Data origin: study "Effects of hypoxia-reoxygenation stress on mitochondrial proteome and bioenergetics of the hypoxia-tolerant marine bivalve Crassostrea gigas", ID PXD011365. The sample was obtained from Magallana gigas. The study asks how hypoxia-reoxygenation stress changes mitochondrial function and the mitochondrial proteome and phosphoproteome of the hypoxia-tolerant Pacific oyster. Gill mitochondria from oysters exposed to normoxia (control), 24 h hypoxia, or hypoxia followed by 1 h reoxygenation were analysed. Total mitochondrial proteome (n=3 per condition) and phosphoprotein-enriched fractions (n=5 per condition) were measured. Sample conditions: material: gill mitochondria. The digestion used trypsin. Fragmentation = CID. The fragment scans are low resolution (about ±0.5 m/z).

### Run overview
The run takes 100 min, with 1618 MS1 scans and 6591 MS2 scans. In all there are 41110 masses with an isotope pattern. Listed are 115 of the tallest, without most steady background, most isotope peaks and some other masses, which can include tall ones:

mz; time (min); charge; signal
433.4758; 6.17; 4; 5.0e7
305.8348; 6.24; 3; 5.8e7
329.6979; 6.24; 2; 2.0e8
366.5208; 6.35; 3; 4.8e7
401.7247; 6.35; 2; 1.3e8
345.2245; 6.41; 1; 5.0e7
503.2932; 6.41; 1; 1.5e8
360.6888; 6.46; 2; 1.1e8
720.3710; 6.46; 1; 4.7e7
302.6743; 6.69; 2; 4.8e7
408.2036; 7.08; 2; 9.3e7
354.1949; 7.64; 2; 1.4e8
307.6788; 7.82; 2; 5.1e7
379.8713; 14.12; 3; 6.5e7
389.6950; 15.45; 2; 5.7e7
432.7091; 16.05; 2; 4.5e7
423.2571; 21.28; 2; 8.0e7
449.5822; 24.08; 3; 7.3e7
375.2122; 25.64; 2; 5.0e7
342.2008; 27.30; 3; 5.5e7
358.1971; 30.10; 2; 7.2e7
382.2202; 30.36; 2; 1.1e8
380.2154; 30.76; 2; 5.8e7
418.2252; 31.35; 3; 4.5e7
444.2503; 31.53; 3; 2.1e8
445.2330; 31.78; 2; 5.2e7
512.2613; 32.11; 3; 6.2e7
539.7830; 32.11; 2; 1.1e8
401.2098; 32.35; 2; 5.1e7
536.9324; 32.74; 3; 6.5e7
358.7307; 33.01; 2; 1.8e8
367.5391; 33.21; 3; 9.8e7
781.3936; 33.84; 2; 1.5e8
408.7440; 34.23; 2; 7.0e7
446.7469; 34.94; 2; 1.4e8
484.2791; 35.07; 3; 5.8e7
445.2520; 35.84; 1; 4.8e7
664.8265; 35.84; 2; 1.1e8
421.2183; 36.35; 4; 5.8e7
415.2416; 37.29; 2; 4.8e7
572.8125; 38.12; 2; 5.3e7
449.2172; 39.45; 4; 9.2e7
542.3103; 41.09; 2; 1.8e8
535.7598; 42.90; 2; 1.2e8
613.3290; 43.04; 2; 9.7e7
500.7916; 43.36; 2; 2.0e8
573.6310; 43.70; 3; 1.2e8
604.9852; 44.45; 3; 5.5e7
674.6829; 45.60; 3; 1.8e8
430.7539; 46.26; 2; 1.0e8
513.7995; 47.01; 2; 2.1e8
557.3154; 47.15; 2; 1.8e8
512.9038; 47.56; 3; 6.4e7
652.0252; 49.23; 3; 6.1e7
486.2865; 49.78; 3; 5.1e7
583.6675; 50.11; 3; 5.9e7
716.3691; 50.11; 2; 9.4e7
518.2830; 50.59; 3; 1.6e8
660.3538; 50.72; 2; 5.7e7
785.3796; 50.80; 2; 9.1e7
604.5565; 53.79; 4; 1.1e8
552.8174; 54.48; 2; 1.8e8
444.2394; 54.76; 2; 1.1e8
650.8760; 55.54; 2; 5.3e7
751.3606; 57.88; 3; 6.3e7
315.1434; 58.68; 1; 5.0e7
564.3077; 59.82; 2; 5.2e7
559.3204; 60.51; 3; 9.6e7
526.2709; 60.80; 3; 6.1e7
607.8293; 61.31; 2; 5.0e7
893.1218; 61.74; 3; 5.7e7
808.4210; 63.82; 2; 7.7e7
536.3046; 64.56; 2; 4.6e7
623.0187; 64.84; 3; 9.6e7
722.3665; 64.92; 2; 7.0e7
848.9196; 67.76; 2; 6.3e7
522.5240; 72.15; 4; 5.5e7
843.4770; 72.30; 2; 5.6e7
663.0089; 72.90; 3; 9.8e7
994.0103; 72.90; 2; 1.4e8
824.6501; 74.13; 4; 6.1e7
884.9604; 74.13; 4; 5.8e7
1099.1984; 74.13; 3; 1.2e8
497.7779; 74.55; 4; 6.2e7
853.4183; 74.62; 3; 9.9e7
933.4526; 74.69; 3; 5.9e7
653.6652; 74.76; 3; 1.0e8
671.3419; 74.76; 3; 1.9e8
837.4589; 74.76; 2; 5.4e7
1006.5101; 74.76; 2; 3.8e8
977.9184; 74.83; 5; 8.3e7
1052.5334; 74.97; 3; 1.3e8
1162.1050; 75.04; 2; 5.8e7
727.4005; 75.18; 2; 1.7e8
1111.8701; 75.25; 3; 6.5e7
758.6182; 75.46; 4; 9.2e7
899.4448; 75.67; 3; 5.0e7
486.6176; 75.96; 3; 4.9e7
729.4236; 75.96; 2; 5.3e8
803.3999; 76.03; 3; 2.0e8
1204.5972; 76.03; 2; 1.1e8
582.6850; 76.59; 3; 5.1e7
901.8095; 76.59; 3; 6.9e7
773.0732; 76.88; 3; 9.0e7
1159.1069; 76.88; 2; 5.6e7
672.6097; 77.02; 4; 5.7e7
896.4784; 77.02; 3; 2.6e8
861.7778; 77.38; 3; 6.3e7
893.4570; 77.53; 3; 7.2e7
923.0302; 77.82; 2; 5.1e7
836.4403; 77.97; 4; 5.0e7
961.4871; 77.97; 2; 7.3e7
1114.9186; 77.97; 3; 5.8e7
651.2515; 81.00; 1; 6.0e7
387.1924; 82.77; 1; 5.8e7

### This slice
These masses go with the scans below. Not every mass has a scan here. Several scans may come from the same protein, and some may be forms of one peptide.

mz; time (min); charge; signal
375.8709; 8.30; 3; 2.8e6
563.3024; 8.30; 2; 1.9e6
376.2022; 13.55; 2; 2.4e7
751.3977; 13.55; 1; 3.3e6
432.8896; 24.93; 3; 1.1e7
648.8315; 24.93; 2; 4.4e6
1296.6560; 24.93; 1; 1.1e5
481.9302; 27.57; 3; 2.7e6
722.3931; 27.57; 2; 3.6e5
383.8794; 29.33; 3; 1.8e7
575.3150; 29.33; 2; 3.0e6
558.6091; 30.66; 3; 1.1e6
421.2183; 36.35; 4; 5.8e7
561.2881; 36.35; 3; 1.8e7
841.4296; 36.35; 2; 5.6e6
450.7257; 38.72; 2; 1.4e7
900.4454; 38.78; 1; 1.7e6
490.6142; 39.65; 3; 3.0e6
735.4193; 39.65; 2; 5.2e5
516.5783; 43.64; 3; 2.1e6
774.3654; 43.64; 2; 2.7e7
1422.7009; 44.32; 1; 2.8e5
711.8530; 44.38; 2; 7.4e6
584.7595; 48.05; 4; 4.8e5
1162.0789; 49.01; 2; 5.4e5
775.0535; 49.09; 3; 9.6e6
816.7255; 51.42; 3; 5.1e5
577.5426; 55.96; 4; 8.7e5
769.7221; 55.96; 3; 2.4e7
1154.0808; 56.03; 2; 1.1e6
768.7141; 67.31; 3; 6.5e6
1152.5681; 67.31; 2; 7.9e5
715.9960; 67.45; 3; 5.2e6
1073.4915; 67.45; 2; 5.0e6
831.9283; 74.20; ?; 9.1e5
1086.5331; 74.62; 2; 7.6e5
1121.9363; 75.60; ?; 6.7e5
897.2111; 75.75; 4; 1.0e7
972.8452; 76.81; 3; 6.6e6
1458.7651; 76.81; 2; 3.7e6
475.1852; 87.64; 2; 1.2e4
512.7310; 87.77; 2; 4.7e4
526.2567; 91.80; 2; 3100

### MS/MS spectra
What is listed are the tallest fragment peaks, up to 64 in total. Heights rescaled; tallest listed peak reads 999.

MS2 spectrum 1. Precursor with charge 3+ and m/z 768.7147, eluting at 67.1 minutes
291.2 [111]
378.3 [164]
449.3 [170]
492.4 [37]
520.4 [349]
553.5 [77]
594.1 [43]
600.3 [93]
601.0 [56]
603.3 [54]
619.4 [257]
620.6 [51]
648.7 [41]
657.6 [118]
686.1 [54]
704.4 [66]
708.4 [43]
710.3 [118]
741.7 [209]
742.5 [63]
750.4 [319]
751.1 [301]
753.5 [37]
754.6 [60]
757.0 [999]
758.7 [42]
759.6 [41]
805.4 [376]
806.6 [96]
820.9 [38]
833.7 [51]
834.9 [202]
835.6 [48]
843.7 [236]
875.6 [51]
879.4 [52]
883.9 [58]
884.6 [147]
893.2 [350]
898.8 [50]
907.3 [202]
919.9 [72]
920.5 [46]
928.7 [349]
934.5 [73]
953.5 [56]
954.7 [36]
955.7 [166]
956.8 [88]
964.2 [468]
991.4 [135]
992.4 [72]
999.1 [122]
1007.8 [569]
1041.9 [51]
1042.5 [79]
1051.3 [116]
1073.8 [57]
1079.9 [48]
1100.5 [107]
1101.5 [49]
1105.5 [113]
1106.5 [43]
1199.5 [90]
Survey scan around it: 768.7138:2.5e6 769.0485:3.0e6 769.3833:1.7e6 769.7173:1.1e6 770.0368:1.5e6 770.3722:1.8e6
Peak assignments:
| m/z | ion |
|---|---|
| 291.2 | y3 +SGK |
| 378.3 | y4 +S |
| 449.3 | y5 +A |
| 520.4 | y6 +A |
| 619.4 | y7 +V |
| 805.4 | y8 +W |
| 934.5 | y9 +E |
| 991.4 | y10 +G |
| 1105.5 | y11 +N |
| 553.5 | y11++ |
| 907.3 | y17++ |
| 1073.8 | y20++ +SFV |
| 492.4 | b5 |
| 953.5 | b9 |
| 1100.5 | b10 +F |
| 600.3 | b11++ +V |
| 657.6 | b12++ +N |
| 686.1 | b13++ +G |
| 750.4 | b14++ +E |
| 843.7 | b15++ +W |
| 893.2 | b16++ +V |
| 928.7 | b17++ +A |
| 964.2 | b18++ +A |
| 1007.8 | b19++ +S |
| 1051.3 | b20++ +S |
| 741.7 | b14-H2O++ |
| 620.6 | y7 M+1 |
| 806.6 | y8 M+1 |
| 992.4 | y10 M+1 |
| 1101.5 | b10 M+1 |
| 1106.5 | y11 M+1 |
Call: ASSFVFDKAFVNGEWVAASSGK 99%
From: Succinate-semialdehyde dehydrogenase, mitochondrial (CGI_10008392, K1PV02, Magallana gigas)

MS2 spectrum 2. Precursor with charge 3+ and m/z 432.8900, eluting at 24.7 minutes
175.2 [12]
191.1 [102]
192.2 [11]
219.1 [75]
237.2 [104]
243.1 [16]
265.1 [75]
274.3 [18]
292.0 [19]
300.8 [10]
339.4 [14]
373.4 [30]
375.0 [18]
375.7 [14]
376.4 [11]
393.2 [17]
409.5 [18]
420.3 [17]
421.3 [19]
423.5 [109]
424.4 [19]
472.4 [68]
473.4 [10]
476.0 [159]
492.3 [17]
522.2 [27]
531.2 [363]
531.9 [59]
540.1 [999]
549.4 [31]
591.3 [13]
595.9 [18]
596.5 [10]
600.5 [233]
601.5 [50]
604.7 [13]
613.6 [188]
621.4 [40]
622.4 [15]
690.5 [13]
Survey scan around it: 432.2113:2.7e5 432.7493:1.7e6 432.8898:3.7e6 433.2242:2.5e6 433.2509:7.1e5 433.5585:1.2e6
Peak assignments:
| m/z | ion |
|---|---|
| 549.4 | y5 |
| 476.0 | y8++ +SWK |
| 613.6 | y10++ +FQ |
| 219.1 | b2 +AF |
| 191.1 | a2 |
| 423.5 | y7-H2O++ or y7-NH3++ |
| 540.1 | y9++ or b9++ |
Call: AFQSWKETTAK 99%
From: Succinate-semialdehyde dehydrogenase, mitochondrial (CGI_10008392, K1PV02, Magallana gigas)

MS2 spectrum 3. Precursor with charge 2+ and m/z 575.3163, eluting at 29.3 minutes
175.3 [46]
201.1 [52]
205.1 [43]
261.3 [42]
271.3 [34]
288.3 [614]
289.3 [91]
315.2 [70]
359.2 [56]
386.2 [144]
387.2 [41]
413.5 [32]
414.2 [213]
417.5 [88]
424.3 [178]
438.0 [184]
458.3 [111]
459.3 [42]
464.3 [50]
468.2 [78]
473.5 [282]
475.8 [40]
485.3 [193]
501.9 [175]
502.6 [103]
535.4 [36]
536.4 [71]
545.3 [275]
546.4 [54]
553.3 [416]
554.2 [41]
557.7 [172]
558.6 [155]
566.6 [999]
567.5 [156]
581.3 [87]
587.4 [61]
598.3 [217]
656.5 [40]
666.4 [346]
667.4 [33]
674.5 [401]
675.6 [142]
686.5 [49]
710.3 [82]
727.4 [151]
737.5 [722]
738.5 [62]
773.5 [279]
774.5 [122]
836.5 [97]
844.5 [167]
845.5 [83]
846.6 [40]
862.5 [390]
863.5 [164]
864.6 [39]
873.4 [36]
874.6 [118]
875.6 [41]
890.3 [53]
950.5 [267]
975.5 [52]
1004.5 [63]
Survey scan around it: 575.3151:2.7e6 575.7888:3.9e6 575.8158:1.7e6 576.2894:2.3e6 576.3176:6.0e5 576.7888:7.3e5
Peak assignments:
| m/z | ion |
|---|---|
| 175.3 | y1 +R |
| 288.3 | y2 +L |
| 545.3 | y4 +KE |
| 674.5 | y5 +E |
| 773.5 | y6 +V |
| 874.6 | y7 +T |
| 438.0 | y7++ |
| 473.5 | y8++ +A |
| 501.9 | y9++ +G |
| 205.1 | b2 +FG |
| 862.5 | b8 |
| 975.5 | b9 +L |
| 271.3 | y2-NH3 |
| 656.5 | y5-H2O |
| 359.2 | b4-H2O |
| 458.3 | b5-H2O |
| 587.4 | b6-H2O |
| 844.5 | b8-H2O |
| 566.6 | parent-H2O++ |
| 459.3 | b5-H2O M+1 |
| 546.4 | y4 M+1 |
| 675.6 | y5 M+1 |
| 774.5 | y6 M+1 |
| 863.5 | b8 M+1 |
| 875.6 | y7 M+1 |
Call: FGATVEKELR 99%
From: Succinate-semialdehyde dehydrogenase, mitochondrial (CGI_10008392, K1PV02, Magallana gigas)

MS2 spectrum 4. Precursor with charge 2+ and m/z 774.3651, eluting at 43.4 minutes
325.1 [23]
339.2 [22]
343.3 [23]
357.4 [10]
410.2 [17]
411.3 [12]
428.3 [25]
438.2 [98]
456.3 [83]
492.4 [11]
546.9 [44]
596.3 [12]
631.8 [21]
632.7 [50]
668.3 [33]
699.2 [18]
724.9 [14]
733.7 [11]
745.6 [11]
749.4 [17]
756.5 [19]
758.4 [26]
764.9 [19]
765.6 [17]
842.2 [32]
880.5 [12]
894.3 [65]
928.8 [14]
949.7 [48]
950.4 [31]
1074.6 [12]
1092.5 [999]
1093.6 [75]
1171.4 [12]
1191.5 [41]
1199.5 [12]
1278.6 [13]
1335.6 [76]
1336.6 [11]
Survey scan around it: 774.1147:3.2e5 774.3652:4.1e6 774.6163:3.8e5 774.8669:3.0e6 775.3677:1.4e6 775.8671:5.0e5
Peak assignments:
| m/z | ion |
|---|---|
| 1092.5 | y10 |
| 546.9 | y10++ |
| 1191.5 | y11 +V |
| 1335.6 | y13 +GS |
| 456.3 | b5 |
| 339.2 | b4-H2O |
| 438.2 | b5-H2O |
| 428.3 | a5 |
| 1093.6 | y10 M+1 |
| 1336.6 | y13 M+1 |
Call: VIGSVPDMDAADTEK 99%
From: Succinate-semialdehyde dehydrogenase, mitochondrial (CGI_10008392, K1PV02, Magallana gigas)

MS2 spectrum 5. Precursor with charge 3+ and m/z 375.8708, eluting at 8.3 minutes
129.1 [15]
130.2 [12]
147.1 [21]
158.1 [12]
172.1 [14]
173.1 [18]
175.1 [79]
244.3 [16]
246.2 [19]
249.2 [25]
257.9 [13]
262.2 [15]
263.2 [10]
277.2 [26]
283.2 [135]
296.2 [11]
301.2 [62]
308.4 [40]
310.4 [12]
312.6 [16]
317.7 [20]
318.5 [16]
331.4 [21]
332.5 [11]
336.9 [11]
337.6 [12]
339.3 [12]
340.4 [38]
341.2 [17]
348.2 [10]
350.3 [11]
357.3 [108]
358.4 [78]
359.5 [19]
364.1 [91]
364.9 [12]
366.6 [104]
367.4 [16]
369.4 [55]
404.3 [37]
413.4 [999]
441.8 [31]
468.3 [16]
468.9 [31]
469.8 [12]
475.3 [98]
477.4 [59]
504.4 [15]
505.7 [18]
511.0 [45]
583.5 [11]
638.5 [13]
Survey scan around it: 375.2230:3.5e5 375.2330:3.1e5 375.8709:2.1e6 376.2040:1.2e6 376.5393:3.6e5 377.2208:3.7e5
Peak assignments:
| m/z | ion |
|---|---|
| 175.1 | y1 +R |
| 308.4 | y5++ |
| 413.4 | y7++ +PL |
| 477.4 | y8++ +Q |
| 301.2 | b3 +DGQ |
| 283.2 | b3-H2O |
Call: DGQPLTPNKR 99%
From: Ig-like domain-containing protein (A0A8W8HRY9, Magallana gigas)

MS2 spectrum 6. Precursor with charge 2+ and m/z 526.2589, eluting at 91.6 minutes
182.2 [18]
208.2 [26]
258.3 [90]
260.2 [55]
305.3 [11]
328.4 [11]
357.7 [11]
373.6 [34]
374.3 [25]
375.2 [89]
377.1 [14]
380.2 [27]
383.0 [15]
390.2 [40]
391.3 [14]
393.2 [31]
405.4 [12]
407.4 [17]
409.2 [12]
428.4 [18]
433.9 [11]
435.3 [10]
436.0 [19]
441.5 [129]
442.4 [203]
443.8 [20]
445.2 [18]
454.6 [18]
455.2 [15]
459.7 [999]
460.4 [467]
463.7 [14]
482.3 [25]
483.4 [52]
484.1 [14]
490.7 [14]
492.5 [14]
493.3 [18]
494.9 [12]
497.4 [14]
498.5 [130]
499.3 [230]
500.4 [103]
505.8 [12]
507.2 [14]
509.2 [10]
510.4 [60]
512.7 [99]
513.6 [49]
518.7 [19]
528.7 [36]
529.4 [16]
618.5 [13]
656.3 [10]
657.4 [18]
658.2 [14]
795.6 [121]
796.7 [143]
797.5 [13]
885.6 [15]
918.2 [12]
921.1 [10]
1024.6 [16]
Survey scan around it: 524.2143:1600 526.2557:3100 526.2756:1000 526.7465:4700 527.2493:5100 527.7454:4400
Peak assignments: none made
Call: no peptide assigned

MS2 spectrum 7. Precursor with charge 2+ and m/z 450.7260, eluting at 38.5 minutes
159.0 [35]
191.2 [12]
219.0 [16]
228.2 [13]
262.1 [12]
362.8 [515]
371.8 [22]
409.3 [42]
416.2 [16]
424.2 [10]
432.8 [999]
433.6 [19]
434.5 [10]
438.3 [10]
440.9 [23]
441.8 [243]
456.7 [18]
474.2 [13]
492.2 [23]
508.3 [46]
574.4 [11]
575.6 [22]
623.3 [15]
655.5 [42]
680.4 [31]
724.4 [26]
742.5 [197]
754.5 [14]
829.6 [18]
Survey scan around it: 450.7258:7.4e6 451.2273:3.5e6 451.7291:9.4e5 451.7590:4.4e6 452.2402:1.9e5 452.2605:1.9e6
Peak assignments:
| m/z | ion |
|---|---|
| 409.3 | y3 +FDK |
| 508.3 | y4 +V |
| 655.5 | y5 +F |
| 742.5 | y6 +S |
| 371.8 | y6++ |
| 159.0 | b2 +AS |
| 492.2 | b5 +SFV |
| 724.4 | y6-H2O |
| 362.8 | y6-H2O++ |
| 441.8 | parent-H2O++ |
Call: ASSFVFDK 99%
From: Succinate-semialdehyde dehydrogenase, mitochondrial (CGI_10008392, K1PV02, Magallana gigas)

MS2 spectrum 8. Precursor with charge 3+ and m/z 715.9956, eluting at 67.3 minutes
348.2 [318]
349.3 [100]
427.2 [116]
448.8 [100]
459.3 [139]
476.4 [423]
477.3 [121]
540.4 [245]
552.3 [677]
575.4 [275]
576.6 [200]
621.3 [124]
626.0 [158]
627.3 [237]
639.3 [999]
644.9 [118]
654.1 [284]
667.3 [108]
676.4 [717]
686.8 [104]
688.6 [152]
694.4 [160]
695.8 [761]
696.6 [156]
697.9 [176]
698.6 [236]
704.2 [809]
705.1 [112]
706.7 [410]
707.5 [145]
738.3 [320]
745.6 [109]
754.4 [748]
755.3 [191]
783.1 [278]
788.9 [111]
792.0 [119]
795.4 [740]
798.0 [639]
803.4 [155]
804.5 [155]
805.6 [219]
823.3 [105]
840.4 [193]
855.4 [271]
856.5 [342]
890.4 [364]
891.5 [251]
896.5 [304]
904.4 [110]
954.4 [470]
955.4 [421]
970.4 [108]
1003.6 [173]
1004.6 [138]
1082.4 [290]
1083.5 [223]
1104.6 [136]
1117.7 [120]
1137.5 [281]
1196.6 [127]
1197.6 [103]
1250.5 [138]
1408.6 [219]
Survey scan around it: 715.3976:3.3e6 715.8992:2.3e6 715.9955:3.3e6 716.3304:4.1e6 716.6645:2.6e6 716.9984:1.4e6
Peak assignments:
| m/z | ion |
|---|---|
| 552.3 | y4 |
| 639.3 | y5 +S |
| 738.3 | y6 +V |
| 795.4 | y7 +G |
| 896.5 | y8 +T |
| 448.8 | y8++ |
| 654.1 | y12++ |
| 792.0 | y14++ +FE |
| 840.4 | b8 |
| 1137.5 | b11 +PTV |
| 1250.5 | b12 +L |
| 626.0 | b12++ |
| 676.4 | b13++ +T |
| 754.4 | b15++ +GV |
| 798.0 | b16++ +S |
| 855.4 | b17++ +D |
| 621.3 | y5-H2O |
| 644.9 | y12-H2O++ |
| 783.1 | y14-H2O++ |
| 745.6 | b15-H2O++ |
Call: STGGNFFEPTVLTGVSDDM(ox)R 90%
From: Succinate-semialdehyde dehydrogenase, mitochondrial (CGI_10008392, K1PV02, Magallana gigas)

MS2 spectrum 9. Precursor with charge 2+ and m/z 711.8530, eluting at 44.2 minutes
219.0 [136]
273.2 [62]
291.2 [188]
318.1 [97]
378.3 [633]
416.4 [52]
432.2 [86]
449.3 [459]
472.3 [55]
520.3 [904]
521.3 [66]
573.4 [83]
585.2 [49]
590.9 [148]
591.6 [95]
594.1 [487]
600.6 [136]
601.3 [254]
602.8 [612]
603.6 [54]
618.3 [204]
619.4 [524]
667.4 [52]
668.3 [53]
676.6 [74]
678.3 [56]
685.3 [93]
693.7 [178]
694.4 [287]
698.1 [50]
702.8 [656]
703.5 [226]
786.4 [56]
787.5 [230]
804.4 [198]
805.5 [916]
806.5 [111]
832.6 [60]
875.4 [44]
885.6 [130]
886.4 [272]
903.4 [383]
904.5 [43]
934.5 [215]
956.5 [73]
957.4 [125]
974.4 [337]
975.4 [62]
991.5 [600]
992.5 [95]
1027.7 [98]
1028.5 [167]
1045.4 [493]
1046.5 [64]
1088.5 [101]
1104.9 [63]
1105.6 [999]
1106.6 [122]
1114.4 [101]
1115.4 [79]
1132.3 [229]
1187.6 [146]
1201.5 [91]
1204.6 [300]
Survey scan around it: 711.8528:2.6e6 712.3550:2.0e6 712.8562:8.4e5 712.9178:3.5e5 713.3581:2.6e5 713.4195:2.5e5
Compared with scan 1, this peptide measures about 881.43 Da lighter. Recurring here: scan 1's y4, y5, y6, y7, y8, y9, y10 and y11. Moved by the same mass: that scan's b10 to 219.0 (b2 here).
Peak assignments:
| m/z | ion |
|---|---|
| 291.2 | y3 +SGK |
| 378.3 | y4 +S |
| 449.3 | y5 +A |
| 520.3 | y6 +A |
| 619.4 | y7 +V |
| 805.5 | y8 +W |
| 934.5 | y9 +E |
| 991.5 | y10 +G |
| 1105.6 | y11 +N |
| 1204.6 | y12 +V |
| 602.8 | y12++ |
| 676.6 | y13++ +F |
| 219.0 | b2 +AF |
| 318.1 | b3 +V |
| 432.2 | b4 +N |
| 618.3 | b6 +GE |
| 804.4 | b7 +W |
| 903.4 | b8 +V |
| 974.4 | b9 +A |
| 1045.4 | b10 +A |
| 273.2 | y3-H2O |
| 1088.5 | y11-NH3 |
| 1187.6 | y12-NH3 |
| 667.4 | y13-H2O++ |
| 472.3 | b5-NH3 |
| 601.3 | b6-NH3 |
| 786.4 | b7-H2O |
| 885.6 | b8-H2O |
| 886.4 | b8-NH3 |
| 956.5 | b9-H2O |
| 1028.5 | b10-NH3 |
| 1201.5 | b12-H2O |
| 875.4 | a8 |
| 787.5 | y8-H2O or b7-NH3 |
| 702.8 | parent-H2O++ |
| 521.3 | y6 M+1 |
| 806.5 | y8 M+1 |
| 904.5 | b8 M+1 |
| 975.4 | b9 M+1 |
| 992.5 | y10 M+1 |
| 1046.5 | b10 M+1 |
| 1106.6 | y11 M+1 |
Call: AFVNGEWVAASSGK 99%
From: Succinate-semialdehyde dehydrogenase, mitochondrial (CGI_10008392, K1PV02, Magallana gigas)

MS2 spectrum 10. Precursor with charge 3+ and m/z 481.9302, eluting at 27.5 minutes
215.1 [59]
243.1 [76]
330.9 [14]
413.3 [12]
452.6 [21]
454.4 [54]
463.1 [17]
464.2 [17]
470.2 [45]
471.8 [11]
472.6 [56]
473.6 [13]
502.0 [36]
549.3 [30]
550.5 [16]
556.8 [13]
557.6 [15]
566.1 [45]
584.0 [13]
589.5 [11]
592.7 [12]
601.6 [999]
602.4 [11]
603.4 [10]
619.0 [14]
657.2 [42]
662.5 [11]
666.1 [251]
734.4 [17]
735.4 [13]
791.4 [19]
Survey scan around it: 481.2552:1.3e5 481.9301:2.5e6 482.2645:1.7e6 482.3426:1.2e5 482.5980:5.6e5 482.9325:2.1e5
Peak assignments:
| m/z | ion |
|---|---|
| 452.6 | y9++ |
| 502.0 | y10++ +V |
| 566.1 | y11++ +Q |
| 601.6 | y12++ +A |
| 666.1 | y13++ +E |
| 243.1 | b2 +IE |
| 215.1 | a2 |
Call: IEAQVQDAVSKGAK 99%
From: Succinate-semialdehyde dehydrogenase, mitochondrial (CGI_10008392, K1PV02, Magallana gigas)

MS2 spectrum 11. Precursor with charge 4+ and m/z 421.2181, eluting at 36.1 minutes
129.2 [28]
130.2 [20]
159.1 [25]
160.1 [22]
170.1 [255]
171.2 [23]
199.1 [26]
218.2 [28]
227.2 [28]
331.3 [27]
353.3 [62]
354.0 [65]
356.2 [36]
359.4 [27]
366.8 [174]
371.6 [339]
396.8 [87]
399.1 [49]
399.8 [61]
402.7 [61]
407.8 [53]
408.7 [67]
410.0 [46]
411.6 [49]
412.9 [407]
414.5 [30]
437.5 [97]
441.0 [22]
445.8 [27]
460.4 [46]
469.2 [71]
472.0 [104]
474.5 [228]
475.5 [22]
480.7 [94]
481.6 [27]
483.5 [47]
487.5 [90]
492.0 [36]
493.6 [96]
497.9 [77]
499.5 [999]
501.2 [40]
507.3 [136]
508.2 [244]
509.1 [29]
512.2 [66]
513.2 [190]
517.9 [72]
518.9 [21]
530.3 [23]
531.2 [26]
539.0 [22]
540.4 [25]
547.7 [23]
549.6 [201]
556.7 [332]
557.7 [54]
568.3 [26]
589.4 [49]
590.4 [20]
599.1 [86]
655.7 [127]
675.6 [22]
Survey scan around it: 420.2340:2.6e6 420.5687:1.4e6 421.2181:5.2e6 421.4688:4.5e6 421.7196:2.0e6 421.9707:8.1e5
Peak assignments:
| m/z | ion |
|---|---|
| 218.2 | y2 +AK |
| 331.3 | y3 +L |
| 460.4 | y4 +E |
| 589.4 | y5 +E |
| 549.6 | y9++ |
| 366.8 | y9+++ |
| 599.1 | y10++ +V |
| 655.7 | y11++ +L |
| 437.5 | y11+++ |
| 499.5 | y13+++ +GE |
| 472.0 | y8-H2O++ |
| 474.5 | b8-H2O++ or y12-H2O+++ |
| 480.7 | y8++ or y12+++ |
| 590.4 | y5 M+1 |
Call: WGELVHENKEELAK 99%
From: Succinate-semialdehyde dehydrogenase, mitochondrial (CGI_10008392, K1PV02, Magallana gigas)

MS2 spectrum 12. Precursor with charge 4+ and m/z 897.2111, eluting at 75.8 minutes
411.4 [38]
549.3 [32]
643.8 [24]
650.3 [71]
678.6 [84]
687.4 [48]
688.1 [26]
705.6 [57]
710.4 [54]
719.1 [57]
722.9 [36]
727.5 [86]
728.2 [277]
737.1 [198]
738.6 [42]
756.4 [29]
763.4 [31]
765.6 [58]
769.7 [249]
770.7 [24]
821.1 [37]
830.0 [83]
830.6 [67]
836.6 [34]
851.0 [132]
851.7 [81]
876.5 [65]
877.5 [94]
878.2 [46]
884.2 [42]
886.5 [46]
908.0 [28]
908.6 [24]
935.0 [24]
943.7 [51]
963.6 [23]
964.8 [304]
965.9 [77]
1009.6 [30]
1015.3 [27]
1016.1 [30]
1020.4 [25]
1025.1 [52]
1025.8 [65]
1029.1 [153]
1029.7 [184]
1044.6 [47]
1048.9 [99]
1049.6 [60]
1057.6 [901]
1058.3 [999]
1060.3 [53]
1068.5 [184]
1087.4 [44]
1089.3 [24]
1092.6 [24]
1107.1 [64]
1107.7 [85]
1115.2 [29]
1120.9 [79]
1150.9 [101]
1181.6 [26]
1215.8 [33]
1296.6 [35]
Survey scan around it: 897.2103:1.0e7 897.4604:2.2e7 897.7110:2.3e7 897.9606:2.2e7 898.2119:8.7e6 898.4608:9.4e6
Peak assignments:
| m/z | ion |
|---|---|
| 963.6 | y8 |
| 1092.6 | y9 +E |
| 769.7 | y14++ |
| 851.0 | y15++ +Y |
| 908.0 | y16++ +N |
| 964.8 | y17++ +L |
| 1029.1 | y18++ +E |
| 1057.6 | y19++ +G |
| 1107.1 | y20++ +V |
| 1150.9 | y21++ +S |
| 876.5 | b8 |
| 737.1 | b14++ |
| 830.0 | b16++ +GE |
| 886.5 | b17++ +L |
| 943.7 | b18++ +N |
| 1025.1 | b19++ +Y |
| 1068.5 | b10-H2O |
| 877.5 | b17-H2O++ |
| 1048.9 | y19-H2O++ or y19-NH3++ |
Call: LLTSEM(ox)GKPLAESVGELNYGAGFLELFAEEAKR 90%
From: Succinate-semialdehyde dehydrogenase, mitochondrial (CGI_10008392, K1PV02, Magallana gigas)

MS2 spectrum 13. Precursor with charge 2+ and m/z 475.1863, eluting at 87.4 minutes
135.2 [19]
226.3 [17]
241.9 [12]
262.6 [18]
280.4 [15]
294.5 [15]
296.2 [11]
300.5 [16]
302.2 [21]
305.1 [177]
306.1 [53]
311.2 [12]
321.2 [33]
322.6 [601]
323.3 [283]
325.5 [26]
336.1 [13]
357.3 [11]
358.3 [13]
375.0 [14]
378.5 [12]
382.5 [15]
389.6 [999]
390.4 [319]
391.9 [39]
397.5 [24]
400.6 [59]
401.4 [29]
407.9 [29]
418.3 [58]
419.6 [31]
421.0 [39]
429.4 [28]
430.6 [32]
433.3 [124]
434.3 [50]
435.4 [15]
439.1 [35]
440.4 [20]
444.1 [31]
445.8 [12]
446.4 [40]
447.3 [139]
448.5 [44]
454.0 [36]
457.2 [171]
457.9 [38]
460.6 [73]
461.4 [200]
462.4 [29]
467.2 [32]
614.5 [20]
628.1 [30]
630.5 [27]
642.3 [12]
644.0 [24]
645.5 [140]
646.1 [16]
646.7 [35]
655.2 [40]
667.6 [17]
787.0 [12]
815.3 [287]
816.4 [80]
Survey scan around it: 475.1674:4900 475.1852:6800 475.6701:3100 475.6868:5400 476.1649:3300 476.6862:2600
Peak assignments: none made
Call: not identified

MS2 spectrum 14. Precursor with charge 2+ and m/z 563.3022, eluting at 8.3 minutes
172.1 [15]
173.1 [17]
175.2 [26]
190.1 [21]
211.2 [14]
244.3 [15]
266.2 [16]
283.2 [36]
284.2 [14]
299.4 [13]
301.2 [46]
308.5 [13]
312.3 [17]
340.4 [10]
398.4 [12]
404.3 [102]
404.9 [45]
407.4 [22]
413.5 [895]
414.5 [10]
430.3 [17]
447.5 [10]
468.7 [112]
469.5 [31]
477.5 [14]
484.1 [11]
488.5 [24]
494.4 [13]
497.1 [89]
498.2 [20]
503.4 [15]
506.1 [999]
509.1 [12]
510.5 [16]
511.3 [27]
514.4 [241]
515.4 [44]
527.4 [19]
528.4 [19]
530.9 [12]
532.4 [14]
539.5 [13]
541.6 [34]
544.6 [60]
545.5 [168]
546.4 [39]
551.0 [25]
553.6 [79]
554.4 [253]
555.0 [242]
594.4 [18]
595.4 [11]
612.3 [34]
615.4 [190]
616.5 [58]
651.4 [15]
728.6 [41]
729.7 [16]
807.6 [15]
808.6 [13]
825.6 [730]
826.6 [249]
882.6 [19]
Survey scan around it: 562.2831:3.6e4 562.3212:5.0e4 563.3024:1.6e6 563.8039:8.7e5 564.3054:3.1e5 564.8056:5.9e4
Same neutral mass as scan 5, at another charge and at about the same time. Shared peaks include that scan's b3, y1 and y7++.
Peak assignments:
| m/z | ion |
|---|---|
| 175.2 | y1 +R |
| 514.4 | y4 +PNK |
| 615.4 | y5 +T |
| 728.6 | y6 +L |
| 825.6 | y7 +P |
| 413.5 | y7++ |
| 506.1 | y9++ +GQ |
| 301.2 | b3 +DGQ |
| 511.3 | b5 +PL |
| 612.3 | b6 +T |
| 404.3 | y7-H2O++ |
| 497.1 | y9-H2O++ |
| 283.2 | b3-H2O |
| 554.4 | parent-H2O++ |
| 515.4 | y4 M+1 |
| 616.5 | y5 M+1 |
| 729.7 | y6 M+1 |
| 826.6 | y7 M+1 |
Call: DGQPLTPNKR 99%
From: Ig-like domain-containing protein (A0A8W8HRY9, Magallana gigas)

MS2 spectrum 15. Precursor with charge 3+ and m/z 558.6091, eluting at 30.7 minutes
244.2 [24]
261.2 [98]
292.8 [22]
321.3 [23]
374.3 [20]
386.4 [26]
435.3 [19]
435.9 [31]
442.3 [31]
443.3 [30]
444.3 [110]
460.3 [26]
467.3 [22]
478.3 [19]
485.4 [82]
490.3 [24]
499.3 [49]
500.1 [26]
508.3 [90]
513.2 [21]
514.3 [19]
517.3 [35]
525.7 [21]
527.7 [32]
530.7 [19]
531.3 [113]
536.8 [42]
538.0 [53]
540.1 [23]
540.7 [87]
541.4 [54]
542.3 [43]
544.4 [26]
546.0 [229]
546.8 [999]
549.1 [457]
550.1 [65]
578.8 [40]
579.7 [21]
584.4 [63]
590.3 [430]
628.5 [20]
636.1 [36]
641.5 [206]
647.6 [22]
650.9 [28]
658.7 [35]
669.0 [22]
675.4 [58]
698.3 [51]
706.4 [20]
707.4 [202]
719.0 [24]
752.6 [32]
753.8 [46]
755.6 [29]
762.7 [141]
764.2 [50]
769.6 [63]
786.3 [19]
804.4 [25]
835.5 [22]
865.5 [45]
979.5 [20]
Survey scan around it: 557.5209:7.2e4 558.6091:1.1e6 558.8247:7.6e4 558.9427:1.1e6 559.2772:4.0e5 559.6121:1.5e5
Peak assignments:
| m/z | ion |
|---|---|
| 261.2 | y2 +NK |
| 374.3 | y3 +I |
| 584.4 | y5 +PL |
| 641.5 | y6 +G |
| 769.6 | y7 +Q |
| 435.9 | y8++ +T |
| 549.1 | b6 |
| 804.4 | b9 +PGT |
| 546.0 | b12++ +TQG |
| 650.9 | b14++ +PL |
| 707.4 | b15++ +I |
| 531.3 | b6-H2O |
| 444.3 | b10-H2O++ |
| 508.3 | b11-H2O++ |
| 590.3 | y12-H2O++ or y12-NH3++ |
| 550.1 | b6 M+1 |
Call: M(ox)GDGTAPGTTQGPLINK 99%
From: Succinate-semialdehyde dehydrogenase, mitochondrial (CGI_10008392, K1PV02, Magallana gigas)

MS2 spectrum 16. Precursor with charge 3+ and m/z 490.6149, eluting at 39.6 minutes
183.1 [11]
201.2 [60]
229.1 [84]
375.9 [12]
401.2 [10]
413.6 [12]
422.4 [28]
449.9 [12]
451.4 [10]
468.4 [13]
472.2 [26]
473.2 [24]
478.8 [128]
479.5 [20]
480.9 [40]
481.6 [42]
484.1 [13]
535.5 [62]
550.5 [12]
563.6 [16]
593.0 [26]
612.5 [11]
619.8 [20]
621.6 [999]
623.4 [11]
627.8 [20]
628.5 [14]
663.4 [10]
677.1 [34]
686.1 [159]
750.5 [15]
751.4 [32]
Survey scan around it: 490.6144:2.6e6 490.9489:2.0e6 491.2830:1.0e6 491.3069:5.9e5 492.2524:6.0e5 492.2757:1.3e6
Peak assignments:
| m/z | ion |
|---|---|
| 422.4 | y7++ |
| 478.8 | y8++ +I |
| 535.5 | y9++ +I |
| 593.0 | y10++ +D |
| 621.6 | y11++ +G |
| 686.1 | y12++ +E |
| 229.1 | b2 +VE |
| 677.1 | y12-H2O++ |
Call: VEGDIIQTPIKTR 99%
From: Succinate-semialdehyde dehydrogenase, mitochondrial (CGI_10008392, K1PV02, Magallana gigas)

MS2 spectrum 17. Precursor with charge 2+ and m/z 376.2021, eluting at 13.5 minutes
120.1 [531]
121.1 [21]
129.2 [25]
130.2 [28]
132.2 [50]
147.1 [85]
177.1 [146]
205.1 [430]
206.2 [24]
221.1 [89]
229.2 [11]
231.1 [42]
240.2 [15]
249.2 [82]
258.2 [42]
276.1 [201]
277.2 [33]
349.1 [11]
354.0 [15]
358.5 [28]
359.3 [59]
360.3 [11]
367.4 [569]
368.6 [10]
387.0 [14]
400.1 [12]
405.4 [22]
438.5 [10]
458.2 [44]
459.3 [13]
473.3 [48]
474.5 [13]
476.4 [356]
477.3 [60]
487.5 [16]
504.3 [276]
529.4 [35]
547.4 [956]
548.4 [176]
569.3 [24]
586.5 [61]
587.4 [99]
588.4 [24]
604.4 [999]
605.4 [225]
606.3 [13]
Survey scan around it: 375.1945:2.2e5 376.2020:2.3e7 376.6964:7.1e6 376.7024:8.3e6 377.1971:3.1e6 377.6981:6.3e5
Against scan 3, this peptide measures about 398.23 Da lighter. The peaks in common include scan 3's b2. Shifted by that mass: that scan's y4 to 147.1 (y1 here), y7 to 476.4 (y4 here).
Peak assignments:
| m/z | ion |
|---|---|
| 147.1 | y1 +K |
| 476.4 | y4 +TVE |
| 547.4 | y5 +A |
| 604.4 | y6 +G |
| 205.1 | b2 +FG |
| 129.2 | y1-H2O |
| 130.2 | y1-NH3 |
| 529.4 | y5-H2O |
| 586.5 | y6-H2O |
| 359.3 | b4-H2O |
| 177.1 | a2 |
| 276.1 | y2 or b3 |
| 587.4 | b6-H2O or y6-NH3 |
| 367.4 | parent-H2O++ |
| 360.3 | b4-H2O M+1 |
| 477.3 | y4 M+1 |
| 548.4 | y5 M+1 |
Call: FGATVEK 99%
From: Succinate-semialdehyde dehydrogenase, mitochondrial (CGI_10008392, K1PV02, Magallana gigas)

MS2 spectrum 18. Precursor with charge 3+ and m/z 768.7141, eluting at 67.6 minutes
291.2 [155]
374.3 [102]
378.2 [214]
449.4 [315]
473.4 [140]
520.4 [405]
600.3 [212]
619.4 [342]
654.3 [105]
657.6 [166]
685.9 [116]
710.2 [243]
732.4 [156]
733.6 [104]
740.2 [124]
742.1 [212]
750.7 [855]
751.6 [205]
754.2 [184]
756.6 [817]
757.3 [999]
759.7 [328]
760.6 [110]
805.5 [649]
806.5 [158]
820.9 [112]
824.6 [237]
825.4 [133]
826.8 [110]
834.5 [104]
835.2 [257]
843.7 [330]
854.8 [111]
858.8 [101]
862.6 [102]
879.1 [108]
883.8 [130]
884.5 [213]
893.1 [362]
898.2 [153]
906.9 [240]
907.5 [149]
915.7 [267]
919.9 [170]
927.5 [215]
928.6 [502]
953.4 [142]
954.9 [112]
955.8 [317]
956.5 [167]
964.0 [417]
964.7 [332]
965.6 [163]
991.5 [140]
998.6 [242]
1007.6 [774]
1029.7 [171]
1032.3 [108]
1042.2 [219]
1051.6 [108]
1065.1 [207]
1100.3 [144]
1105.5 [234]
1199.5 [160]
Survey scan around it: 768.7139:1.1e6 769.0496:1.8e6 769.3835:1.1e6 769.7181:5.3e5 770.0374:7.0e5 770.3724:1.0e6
The same precursor as scan 1. Shared peaks include that scan's y4, y5, y6, y7, y8, y10, y11 and y17++.
Peak assignments:
| m/z | ion |
|---|---|
| 291.2 | y3 +SGK |
| 378.2 | y4 +S |
| 449.4 | y5 +A |
| 520.4 | y6 +A |
| 619.4 | y7 +V |
| 805.5 | y8 +W |
| 991.5 | y10 +GE |
| 1105.5 | y11 +N |
| 906.9 | y17++ |
| 956.5 | y18++ +V |
| 754.2 | b7 |
| 953.4 | b9 +KA |
| 1199.5 | b11 +FV |
| 600.3 | b11++ |
| 657.6 | b12++ +N |
| 685.9 | b13++ +G |
| 750.7 | b14++ +E |
| 843.7 | b15++ +W |
| 893.1 | b16++ +V |
| 928.6 | b17++ +A |
| 964.0 | b18++ +A |
| 1007.6 | b19++ +S |
| 834.5 | b15-H2O++ |
| 998.6 | b19-H2O++ |
| 1042.2 | b20-H2O++ |
| 806.5 | y8 M+1 |
Call: ASSFVFDKAFVNGEWVAASSGK 99%
From: Succinate-semialdehyde dehydrogenase, mitochondrial (CGI_10008392, K1PV02, Magallana gigas)

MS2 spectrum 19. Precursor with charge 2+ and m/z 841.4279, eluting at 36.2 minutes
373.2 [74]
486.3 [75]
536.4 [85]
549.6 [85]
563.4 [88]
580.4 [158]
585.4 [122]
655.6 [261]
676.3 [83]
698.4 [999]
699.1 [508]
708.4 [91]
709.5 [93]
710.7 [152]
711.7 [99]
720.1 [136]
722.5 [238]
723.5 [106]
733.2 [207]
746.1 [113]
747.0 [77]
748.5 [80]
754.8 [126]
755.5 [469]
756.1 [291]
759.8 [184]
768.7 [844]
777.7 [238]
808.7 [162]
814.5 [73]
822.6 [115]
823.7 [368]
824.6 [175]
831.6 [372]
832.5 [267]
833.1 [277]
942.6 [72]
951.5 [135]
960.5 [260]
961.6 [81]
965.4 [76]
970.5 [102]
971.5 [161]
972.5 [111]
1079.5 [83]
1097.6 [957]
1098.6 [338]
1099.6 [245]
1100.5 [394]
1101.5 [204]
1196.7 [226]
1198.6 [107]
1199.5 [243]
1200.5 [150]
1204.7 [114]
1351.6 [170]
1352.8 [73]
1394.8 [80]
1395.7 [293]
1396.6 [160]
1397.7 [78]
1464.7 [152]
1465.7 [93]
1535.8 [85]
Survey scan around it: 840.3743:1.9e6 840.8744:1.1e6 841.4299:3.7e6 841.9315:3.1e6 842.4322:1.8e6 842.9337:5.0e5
Peak assignments:
| m/z | ion |
|---|---|
| 831.6 | y7 |
| 960.5 | y8 +E |
| 1097.6 | y9 +H |
| 549.6 | y9++ |
| 1196.7 | y10 +V |
| 655.6 | y11++ +L |
| 720.1 | y12++ +E |
| 748.5 | y13++ +G |
| 373.2 | b3 +WGE |
| 486.3 | b4 +L |
| 585.4 | b5 +V |
| 722.5 | b6 +H |
| 965.4 | b8 +EN |
| 1351.6 | b11 +KEE |
| 676.3 | b11++ |
| 1464.7 | b12 +L |
| 1535.8 | b13 +A |
| 768.7 | b13++ |
| 814.5 | y7-NH3 |
| 942.6 | y8-H2O |
| 1204.7 | b10-H2O |
| 723.5 | b6 M+1 |
| 961.6 | y8 M+1 |
| 1098.6 | y9 M+1 |
| 1352.8 | b11 M+1 |
| 1465.7 | b12 M+1 |
Call: WGELVHENKEELAK 99%
From: Succinate-semialdehyde dehydrogenase, mitochondrial (CGI_10008392, K1PV02, Magallana gigas)

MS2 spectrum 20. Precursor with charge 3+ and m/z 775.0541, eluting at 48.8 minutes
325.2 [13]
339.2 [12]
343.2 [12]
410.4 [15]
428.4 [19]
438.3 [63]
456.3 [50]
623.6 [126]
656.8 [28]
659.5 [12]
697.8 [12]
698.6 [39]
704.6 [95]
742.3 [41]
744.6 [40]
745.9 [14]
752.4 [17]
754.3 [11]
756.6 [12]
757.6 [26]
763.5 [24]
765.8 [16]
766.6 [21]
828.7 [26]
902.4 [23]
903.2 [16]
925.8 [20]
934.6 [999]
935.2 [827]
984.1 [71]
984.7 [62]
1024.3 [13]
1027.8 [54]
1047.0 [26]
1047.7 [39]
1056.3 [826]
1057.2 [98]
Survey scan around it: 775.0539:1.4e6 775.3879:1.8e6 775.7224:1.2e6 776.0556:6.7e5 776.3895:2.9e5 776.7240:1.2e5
Peak assignments:
| m/z | ion |
|---|---|
| 828.7 | y15++ |
| 934.6 | y17++ +PD |
| 623.6 | y17+++ |
| 984.1 | y18++ +V |
| 1027.8 | y19++ +S |
| 1056.3 | y20++ +G |
| 704.6 | y20+++ |
| 742.3 | y21+++ +I |
| 456.3 | b5 |
| 1047.0 | y20-H2O++ |
| 438.3 | b5-H2O |
| 902.4 | a9 |
Call: VIGSVPDM(ox)DAADTEKAVQVAYK 90%
From: Succinate-semialdehyde dehydrogenase, mitochondrial (CGI_10008392, K1PV02, Magallana gigas)

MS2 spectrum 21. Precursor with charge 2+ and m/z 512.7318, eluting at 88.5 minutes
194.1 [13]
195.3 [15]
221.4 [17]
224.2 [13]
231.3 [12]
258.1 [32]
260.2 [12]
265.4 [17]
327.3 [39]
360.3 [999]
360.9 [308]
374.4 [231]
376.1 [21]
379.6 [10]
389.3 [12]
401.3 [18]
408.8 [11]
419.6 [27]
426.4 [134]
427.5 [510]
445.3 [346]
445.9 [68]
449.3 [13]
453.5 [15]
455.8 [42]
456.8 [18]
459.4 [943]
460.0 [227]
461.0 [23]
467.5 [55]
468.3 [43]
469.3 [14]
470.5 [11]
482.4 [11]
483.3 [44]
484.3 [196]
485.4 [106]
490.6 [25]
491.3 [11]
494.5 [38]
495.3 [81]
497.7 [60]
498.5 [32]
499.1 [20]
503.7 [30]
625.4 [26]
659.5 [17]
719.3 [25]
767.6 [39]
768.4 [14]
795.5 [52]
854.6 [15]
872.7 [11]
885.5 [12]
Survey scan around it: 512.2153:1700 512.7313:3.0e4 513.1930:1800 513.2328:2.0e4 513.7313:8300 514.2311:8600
Peak assignments: none made
Call: unknown

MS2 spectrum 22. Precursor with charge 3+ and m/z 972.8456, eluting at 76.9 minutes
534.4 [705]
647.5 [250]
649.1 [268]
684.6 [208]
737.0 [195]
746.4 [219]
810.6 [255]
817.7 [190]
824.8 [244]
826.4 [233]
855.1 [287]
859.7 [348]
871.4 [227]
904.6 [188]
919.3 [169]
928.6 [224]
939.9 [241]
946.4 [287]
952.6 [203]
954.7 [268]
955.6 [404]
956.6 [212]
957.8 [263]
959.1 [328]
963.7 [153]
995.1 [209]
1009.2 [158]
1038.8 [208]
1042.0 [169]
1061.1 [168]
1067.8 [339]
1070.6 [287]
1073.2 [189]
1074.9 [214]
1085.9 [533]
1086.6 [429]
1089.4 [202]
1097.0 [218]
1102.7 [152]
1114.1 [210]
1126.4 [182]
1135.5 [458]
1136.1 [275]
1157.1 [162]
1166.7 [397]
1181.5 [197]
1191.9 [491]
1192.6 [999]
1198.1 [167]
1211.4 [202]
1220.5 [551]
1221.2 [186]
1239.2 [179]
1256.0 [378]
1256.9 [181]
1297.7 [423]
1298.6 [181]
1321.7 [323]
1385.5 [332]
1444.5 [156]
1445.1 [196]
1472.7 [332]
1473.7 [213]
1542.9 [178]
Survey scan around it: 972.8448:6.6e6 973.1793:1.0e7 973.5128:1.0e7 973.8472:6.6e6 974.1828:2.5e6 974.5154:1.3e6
Peak assignments:
| m/z | ion |
|---|---|
| 534.4 | y6 |
| 647.5 | y7 +L |
| 746.4 | y8 +V |
| 817.7 | y9 +A |
| 1102.7 | y12 +VDA |
| 1472.7 | y16 |
| 737.0 | y16++ |
| 810.6 | y17++ +F |
| 1038.8 | y21++ |
| 1297.7 | b13 |
| 957.8 | b19++ |
| 1085.9 | b22++ +DAA |
| 1135.5 | b23++ +V |
| 1192.6 | b24++ +L |
| 1220.5 | b25++ +G |
| 1256.0 | b26++ +A |
| 1321.7 | b27++ +M |
| 1385.5 | b29++ +GA |
| 1298.6 | b13 M+1 |
| 1473.7 | y16 M+1 |
Call: VSLELGGNAPFIVFPSADVDAAVLGAMGAK 90%
From: Succinate-semialdehyde dehydrogenase, mitochondrial (CGI_10008392, K1PV02, Magallana gigas)

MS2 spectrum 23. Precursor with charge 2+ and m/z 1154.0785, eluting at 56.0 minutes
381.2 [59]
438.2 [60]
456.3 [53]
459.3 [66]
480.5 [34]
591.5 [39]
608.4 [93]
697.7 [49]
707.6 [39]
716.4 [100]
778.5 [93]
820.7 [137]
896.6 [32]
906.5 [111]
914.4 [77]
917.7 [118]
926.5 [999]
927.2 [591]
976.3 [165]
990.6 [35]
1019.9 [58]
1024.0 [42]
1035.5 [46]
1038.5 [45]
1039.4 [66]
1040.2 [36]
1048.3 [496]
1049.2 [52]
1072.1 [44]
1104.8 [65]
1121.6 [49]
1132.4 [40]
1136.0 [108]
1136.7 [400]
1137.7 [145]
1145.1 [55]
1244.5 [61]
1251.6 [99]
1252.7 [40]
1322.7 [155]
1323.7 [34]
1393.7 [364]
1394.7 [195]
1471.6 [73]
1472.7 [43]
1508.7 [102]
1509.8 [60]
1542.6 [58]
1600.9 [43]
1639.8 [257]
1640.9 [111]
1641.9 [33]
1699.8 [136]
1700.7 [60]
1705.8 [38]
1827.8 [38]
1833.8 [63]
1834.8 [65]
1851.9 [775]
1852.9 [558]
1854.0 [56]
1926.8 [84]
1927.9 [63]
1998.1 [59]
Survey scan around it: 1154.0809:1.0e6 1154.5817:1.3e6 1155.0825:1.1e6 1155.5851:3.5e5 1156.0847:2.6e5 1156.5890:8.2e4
Compared with scan 20, this peptide measures about 16.00 Da lighter. The peaks in common include scan 20's b5. Moved by the same mass, divided by the ion's charge: that scan's y15++ to 820.7, y17++ to 926.5, y18++ to 976.3, y20++ to 1048.3.
Peak assignments:
| m/z | ion |
|---|---|
| 381.2 | y3 +AYK |
| 480.5 | y4 +V |
| 608.4 | y5 +Q |
| 707.6 | y6 +V |
| 778.5 | y7 +A |
| 906.5 | y8 +K |
| 1035.5 | y9 +E |
| 1136.7 | y10 +T |
| 1251.6 | y11 +D |
| 1322.7 | y12 +A |
| 1393.7 | y13 +A |
| 1508.7 | y14 +D |
| 1639.8 | y15 +M |
| 820.7 | y15++ |
| 1851.9 | y17 +PD |
| 926.5 | y17++ |
| 976.3 | y18++ +V |
| 1048.3 | y20++ +GS |
| 456.3 | b5 |
| 914.4 | b9 |
| 1699.8 | b17 |
| 1827.8 | b18 +Q |
| 1926.8 | b19 +V |
| 1998.1 | b20 +A |
| 1833.8 | y17-H2O |
| 438.2 | b5-H2O |
| 1038.5 | b11-H2O |
| 1244.5 | a13 |
| 1145.1 | parent-H2O++ |
| 1137.7 | y10 M+1 |
| 1252.7 | y11 M+1 |
| 1323.7 | y12 M+1 |
| 1394.7 | y13 M+1 |
| 1509.8 | y14 M+1 |
| 1640.9 | y15 M+1 |
| 1700.7 | b17 M+1 |
| 1852.9 | y17 M+1 |
| 1927.9 | b19 M+1 |
Call: VIGSVPDMDAADTEKAVQVAYK 99%
From: Succinate-semialdehyde dehydrogenase, mitochondrial (CGI_10008392, K1PV02, Magallana gigas)

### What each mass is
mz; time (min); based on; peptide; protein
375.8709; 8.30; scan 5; DGQPLTPNKR; Ig-like domain-containing protein (A0A8W8HRY9)
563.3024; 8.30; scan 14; DGQPLTPNKR; Ig-like domain-containing protein (A0A8W8HRY9)
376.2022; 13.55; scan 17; FGATVEK; Succinate-semialdehyde dehydrogenase, mitochondrial (K1PV02)
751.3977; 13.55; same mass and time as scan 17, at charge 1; FGATVEK; Succinate-semialdehyde dehydrogenase, mitochondrial (K1PV02)
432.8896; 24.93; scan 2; AFQSWKETTAK; Succinate-semialdehyde dehydrogenase, mitochondrial (K1PV02)
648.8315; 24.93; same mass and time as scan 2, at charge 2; AFQSWKETTAK; Succinate-semialdehyde dehydrogenase, mitochondrial (K1PV02)
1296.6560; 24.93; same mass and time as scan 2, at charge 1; AFQSWKETTAK; Succinate-semialdehyde dehydrogenase, mitochondrial (K1PV02)
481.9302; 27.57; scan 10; IEAQVQDAVSKGAK; Succinate-semialdehyde dehydrogenase, mitochondrial (K1PV02)
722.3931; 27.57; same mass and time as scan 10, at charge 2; IEAQVQDAVSKGAK; Succinate-semialdehyde dehydrogenase, mitochondrial (K1PV02)
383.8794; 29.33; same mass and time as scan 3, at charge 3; FGATVEKELR; Succinate-semialdehyde dehydrogenase, mitochondrial (K1PV02)
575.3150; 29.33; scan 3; FGATVEKELR; Succinate-semialdehyde dehydrogenase, mitochondrial (K1PV02)
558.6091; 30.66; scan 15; M(ox)GDGTAPGTTQGPLINK; Succinate-semialdehyde dehydrogenase, mitochondrial (K1PV02)
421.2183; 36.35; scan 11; WGELVHENKEELAK; Succinate-semialdehyde dehydrogenase, mitochondrial (K1PV02)
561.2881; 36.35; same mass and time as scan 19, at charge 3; WGELVHENKEELAK; Succinate-semialdehyde dehydrogenase, mitochondrial (K1PV02)
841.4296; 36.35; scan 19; WGELVHENKEELAK; Succinate-semialdehyde dehydrogenase, mitochondrial (K1PV02)
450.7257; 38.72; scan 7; ASSFVFDK; Succinate-semialdehyde dehydrogenase, mitochondrial (K1PV02)
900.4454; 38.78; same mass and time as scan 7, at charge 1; ASSFVFDK; Succinate-semialdehyde dehydrogenase, mitochondrial (K1PV02)
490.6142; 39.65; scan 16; VEGDIIQTPIKTR; Succinate-semialdehyde dehydrogenase, mitochondrial (K1PV02)
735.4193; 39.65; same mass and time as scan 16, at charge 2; VEGDIIQTPIKTR; Succinate-semialdehyde dehydrogenase, mitochondrial (K1PV02)
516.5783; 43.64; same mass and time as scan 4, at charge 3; VIGSVPDMDAADTEK; Succinate-semialdehyde dehydrogenase, mitochondrial (K1PV02)
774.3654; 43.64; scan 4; VIGSVPDMDAADTEK; Succinate-semialdehyde dehydrogenase, mitochondrial (K1PV02)
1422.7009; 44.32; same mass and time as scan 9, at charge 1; AFVNGEWVAASSGK; Succinate-semialdehyde dehydrogenase, mitochondrial (K1PV02)
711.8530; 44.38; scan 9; AFVNGEWVAASSGK; Succinate-semialdehyde dehydrogenase, mitochondrial (K1PV02)
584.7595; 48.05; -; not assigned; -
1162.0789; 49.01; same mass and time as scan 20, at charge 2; VIGSVPDM(ox)DAADTEKAVQVAYK; Succinate-semialdehyde dehydrogenase, mitochondrial (K1PV02)
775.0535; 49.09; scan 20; VIGSVPDM(ox)DAADTEKAVQVAYK; Succinate-semialdehyde dehydrogenase, mitochondrial (K1PV02)
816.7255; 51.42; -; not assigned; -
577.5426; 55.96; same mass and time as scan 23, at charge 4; VIGSVPDMDAADTEKAVQVAYK; Succinate-semialdehyde dehydrogenase, mitochondrial (K1PV02)
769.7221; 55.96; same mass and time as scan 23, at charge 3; VIGSVPDMDAADTEKAVQVAYK; Succinate-semialdehyde dehydrogenase, mitochondrial (K1PV02)
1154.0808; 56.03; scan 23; VIGSVPDMDAADTEKAVQVAYK; Succinate-semialdehyde dehydrogenase, mitochondrial (K1PV02)
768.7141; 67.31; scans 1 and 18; ASSFVFDKAFVNGEWVAASSGK; Succinate-semialdehyde dehydrogenase, mitochondrial (K1PV02)
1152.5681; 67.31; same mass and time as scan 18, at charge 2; ASSFVFDKAFVNGEWVAASSGK; Succinate-semialdehyde dehydrogenase, mitochondrial (K1PV02)
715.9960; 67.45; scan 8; STGGNFFEPTVLTGVSDDM(ox)R; Succinate-semialdehyde dehydrogenase, mitochondrial (K1PV02)
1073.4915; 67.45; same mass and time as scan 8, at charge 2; STGGNFFEPTVLTGVSDDM(ox)R; Succinate-semialdehyde dehydrogenase, mitochondrial (K1PV02)
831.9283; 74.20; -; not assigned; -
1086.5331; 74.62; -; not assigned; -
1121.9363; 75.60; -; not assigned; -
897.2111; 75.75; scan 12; LLTSEM(ox)GKPLAESVGELNYGAGFLELFAEEAKR; Succinate-semialdehyde dehydrogenase, mitochondrial (K1PV02)
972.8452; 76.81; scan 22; VSLELGGNAPFIVFPSADVDAAVLGAMGAK; Succinate-semialdehyde dehydrogenase, mitochondrial (K1PV02)
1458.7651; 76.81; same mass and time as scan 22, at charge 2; VSLELGGNAPFIVFPSADVDAAVLGAMGAK; Succinate-semialdehyde dehydrogenase, mitochondrial (K1PV02)
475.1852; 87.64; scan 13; not assigned; -
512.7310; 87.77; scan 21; not assigned; -
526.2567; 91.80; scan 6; not assigned; -

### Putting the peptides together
- Scans 1, 2, 3, 4, 7, 8, 9, 10, 11, 12, 15, 16, 17, 18, 19, 20, 22 and 23: 15 peptides of Succinate-semialdehyde dehydrogenase, mitochondrial (CGI_10008392, K1PV02, Magallana gigas). These scans cover residues 39-60, 72-104, 113-172, 289-318, 346-372, 561-574 and 581-600 of its 702 residues.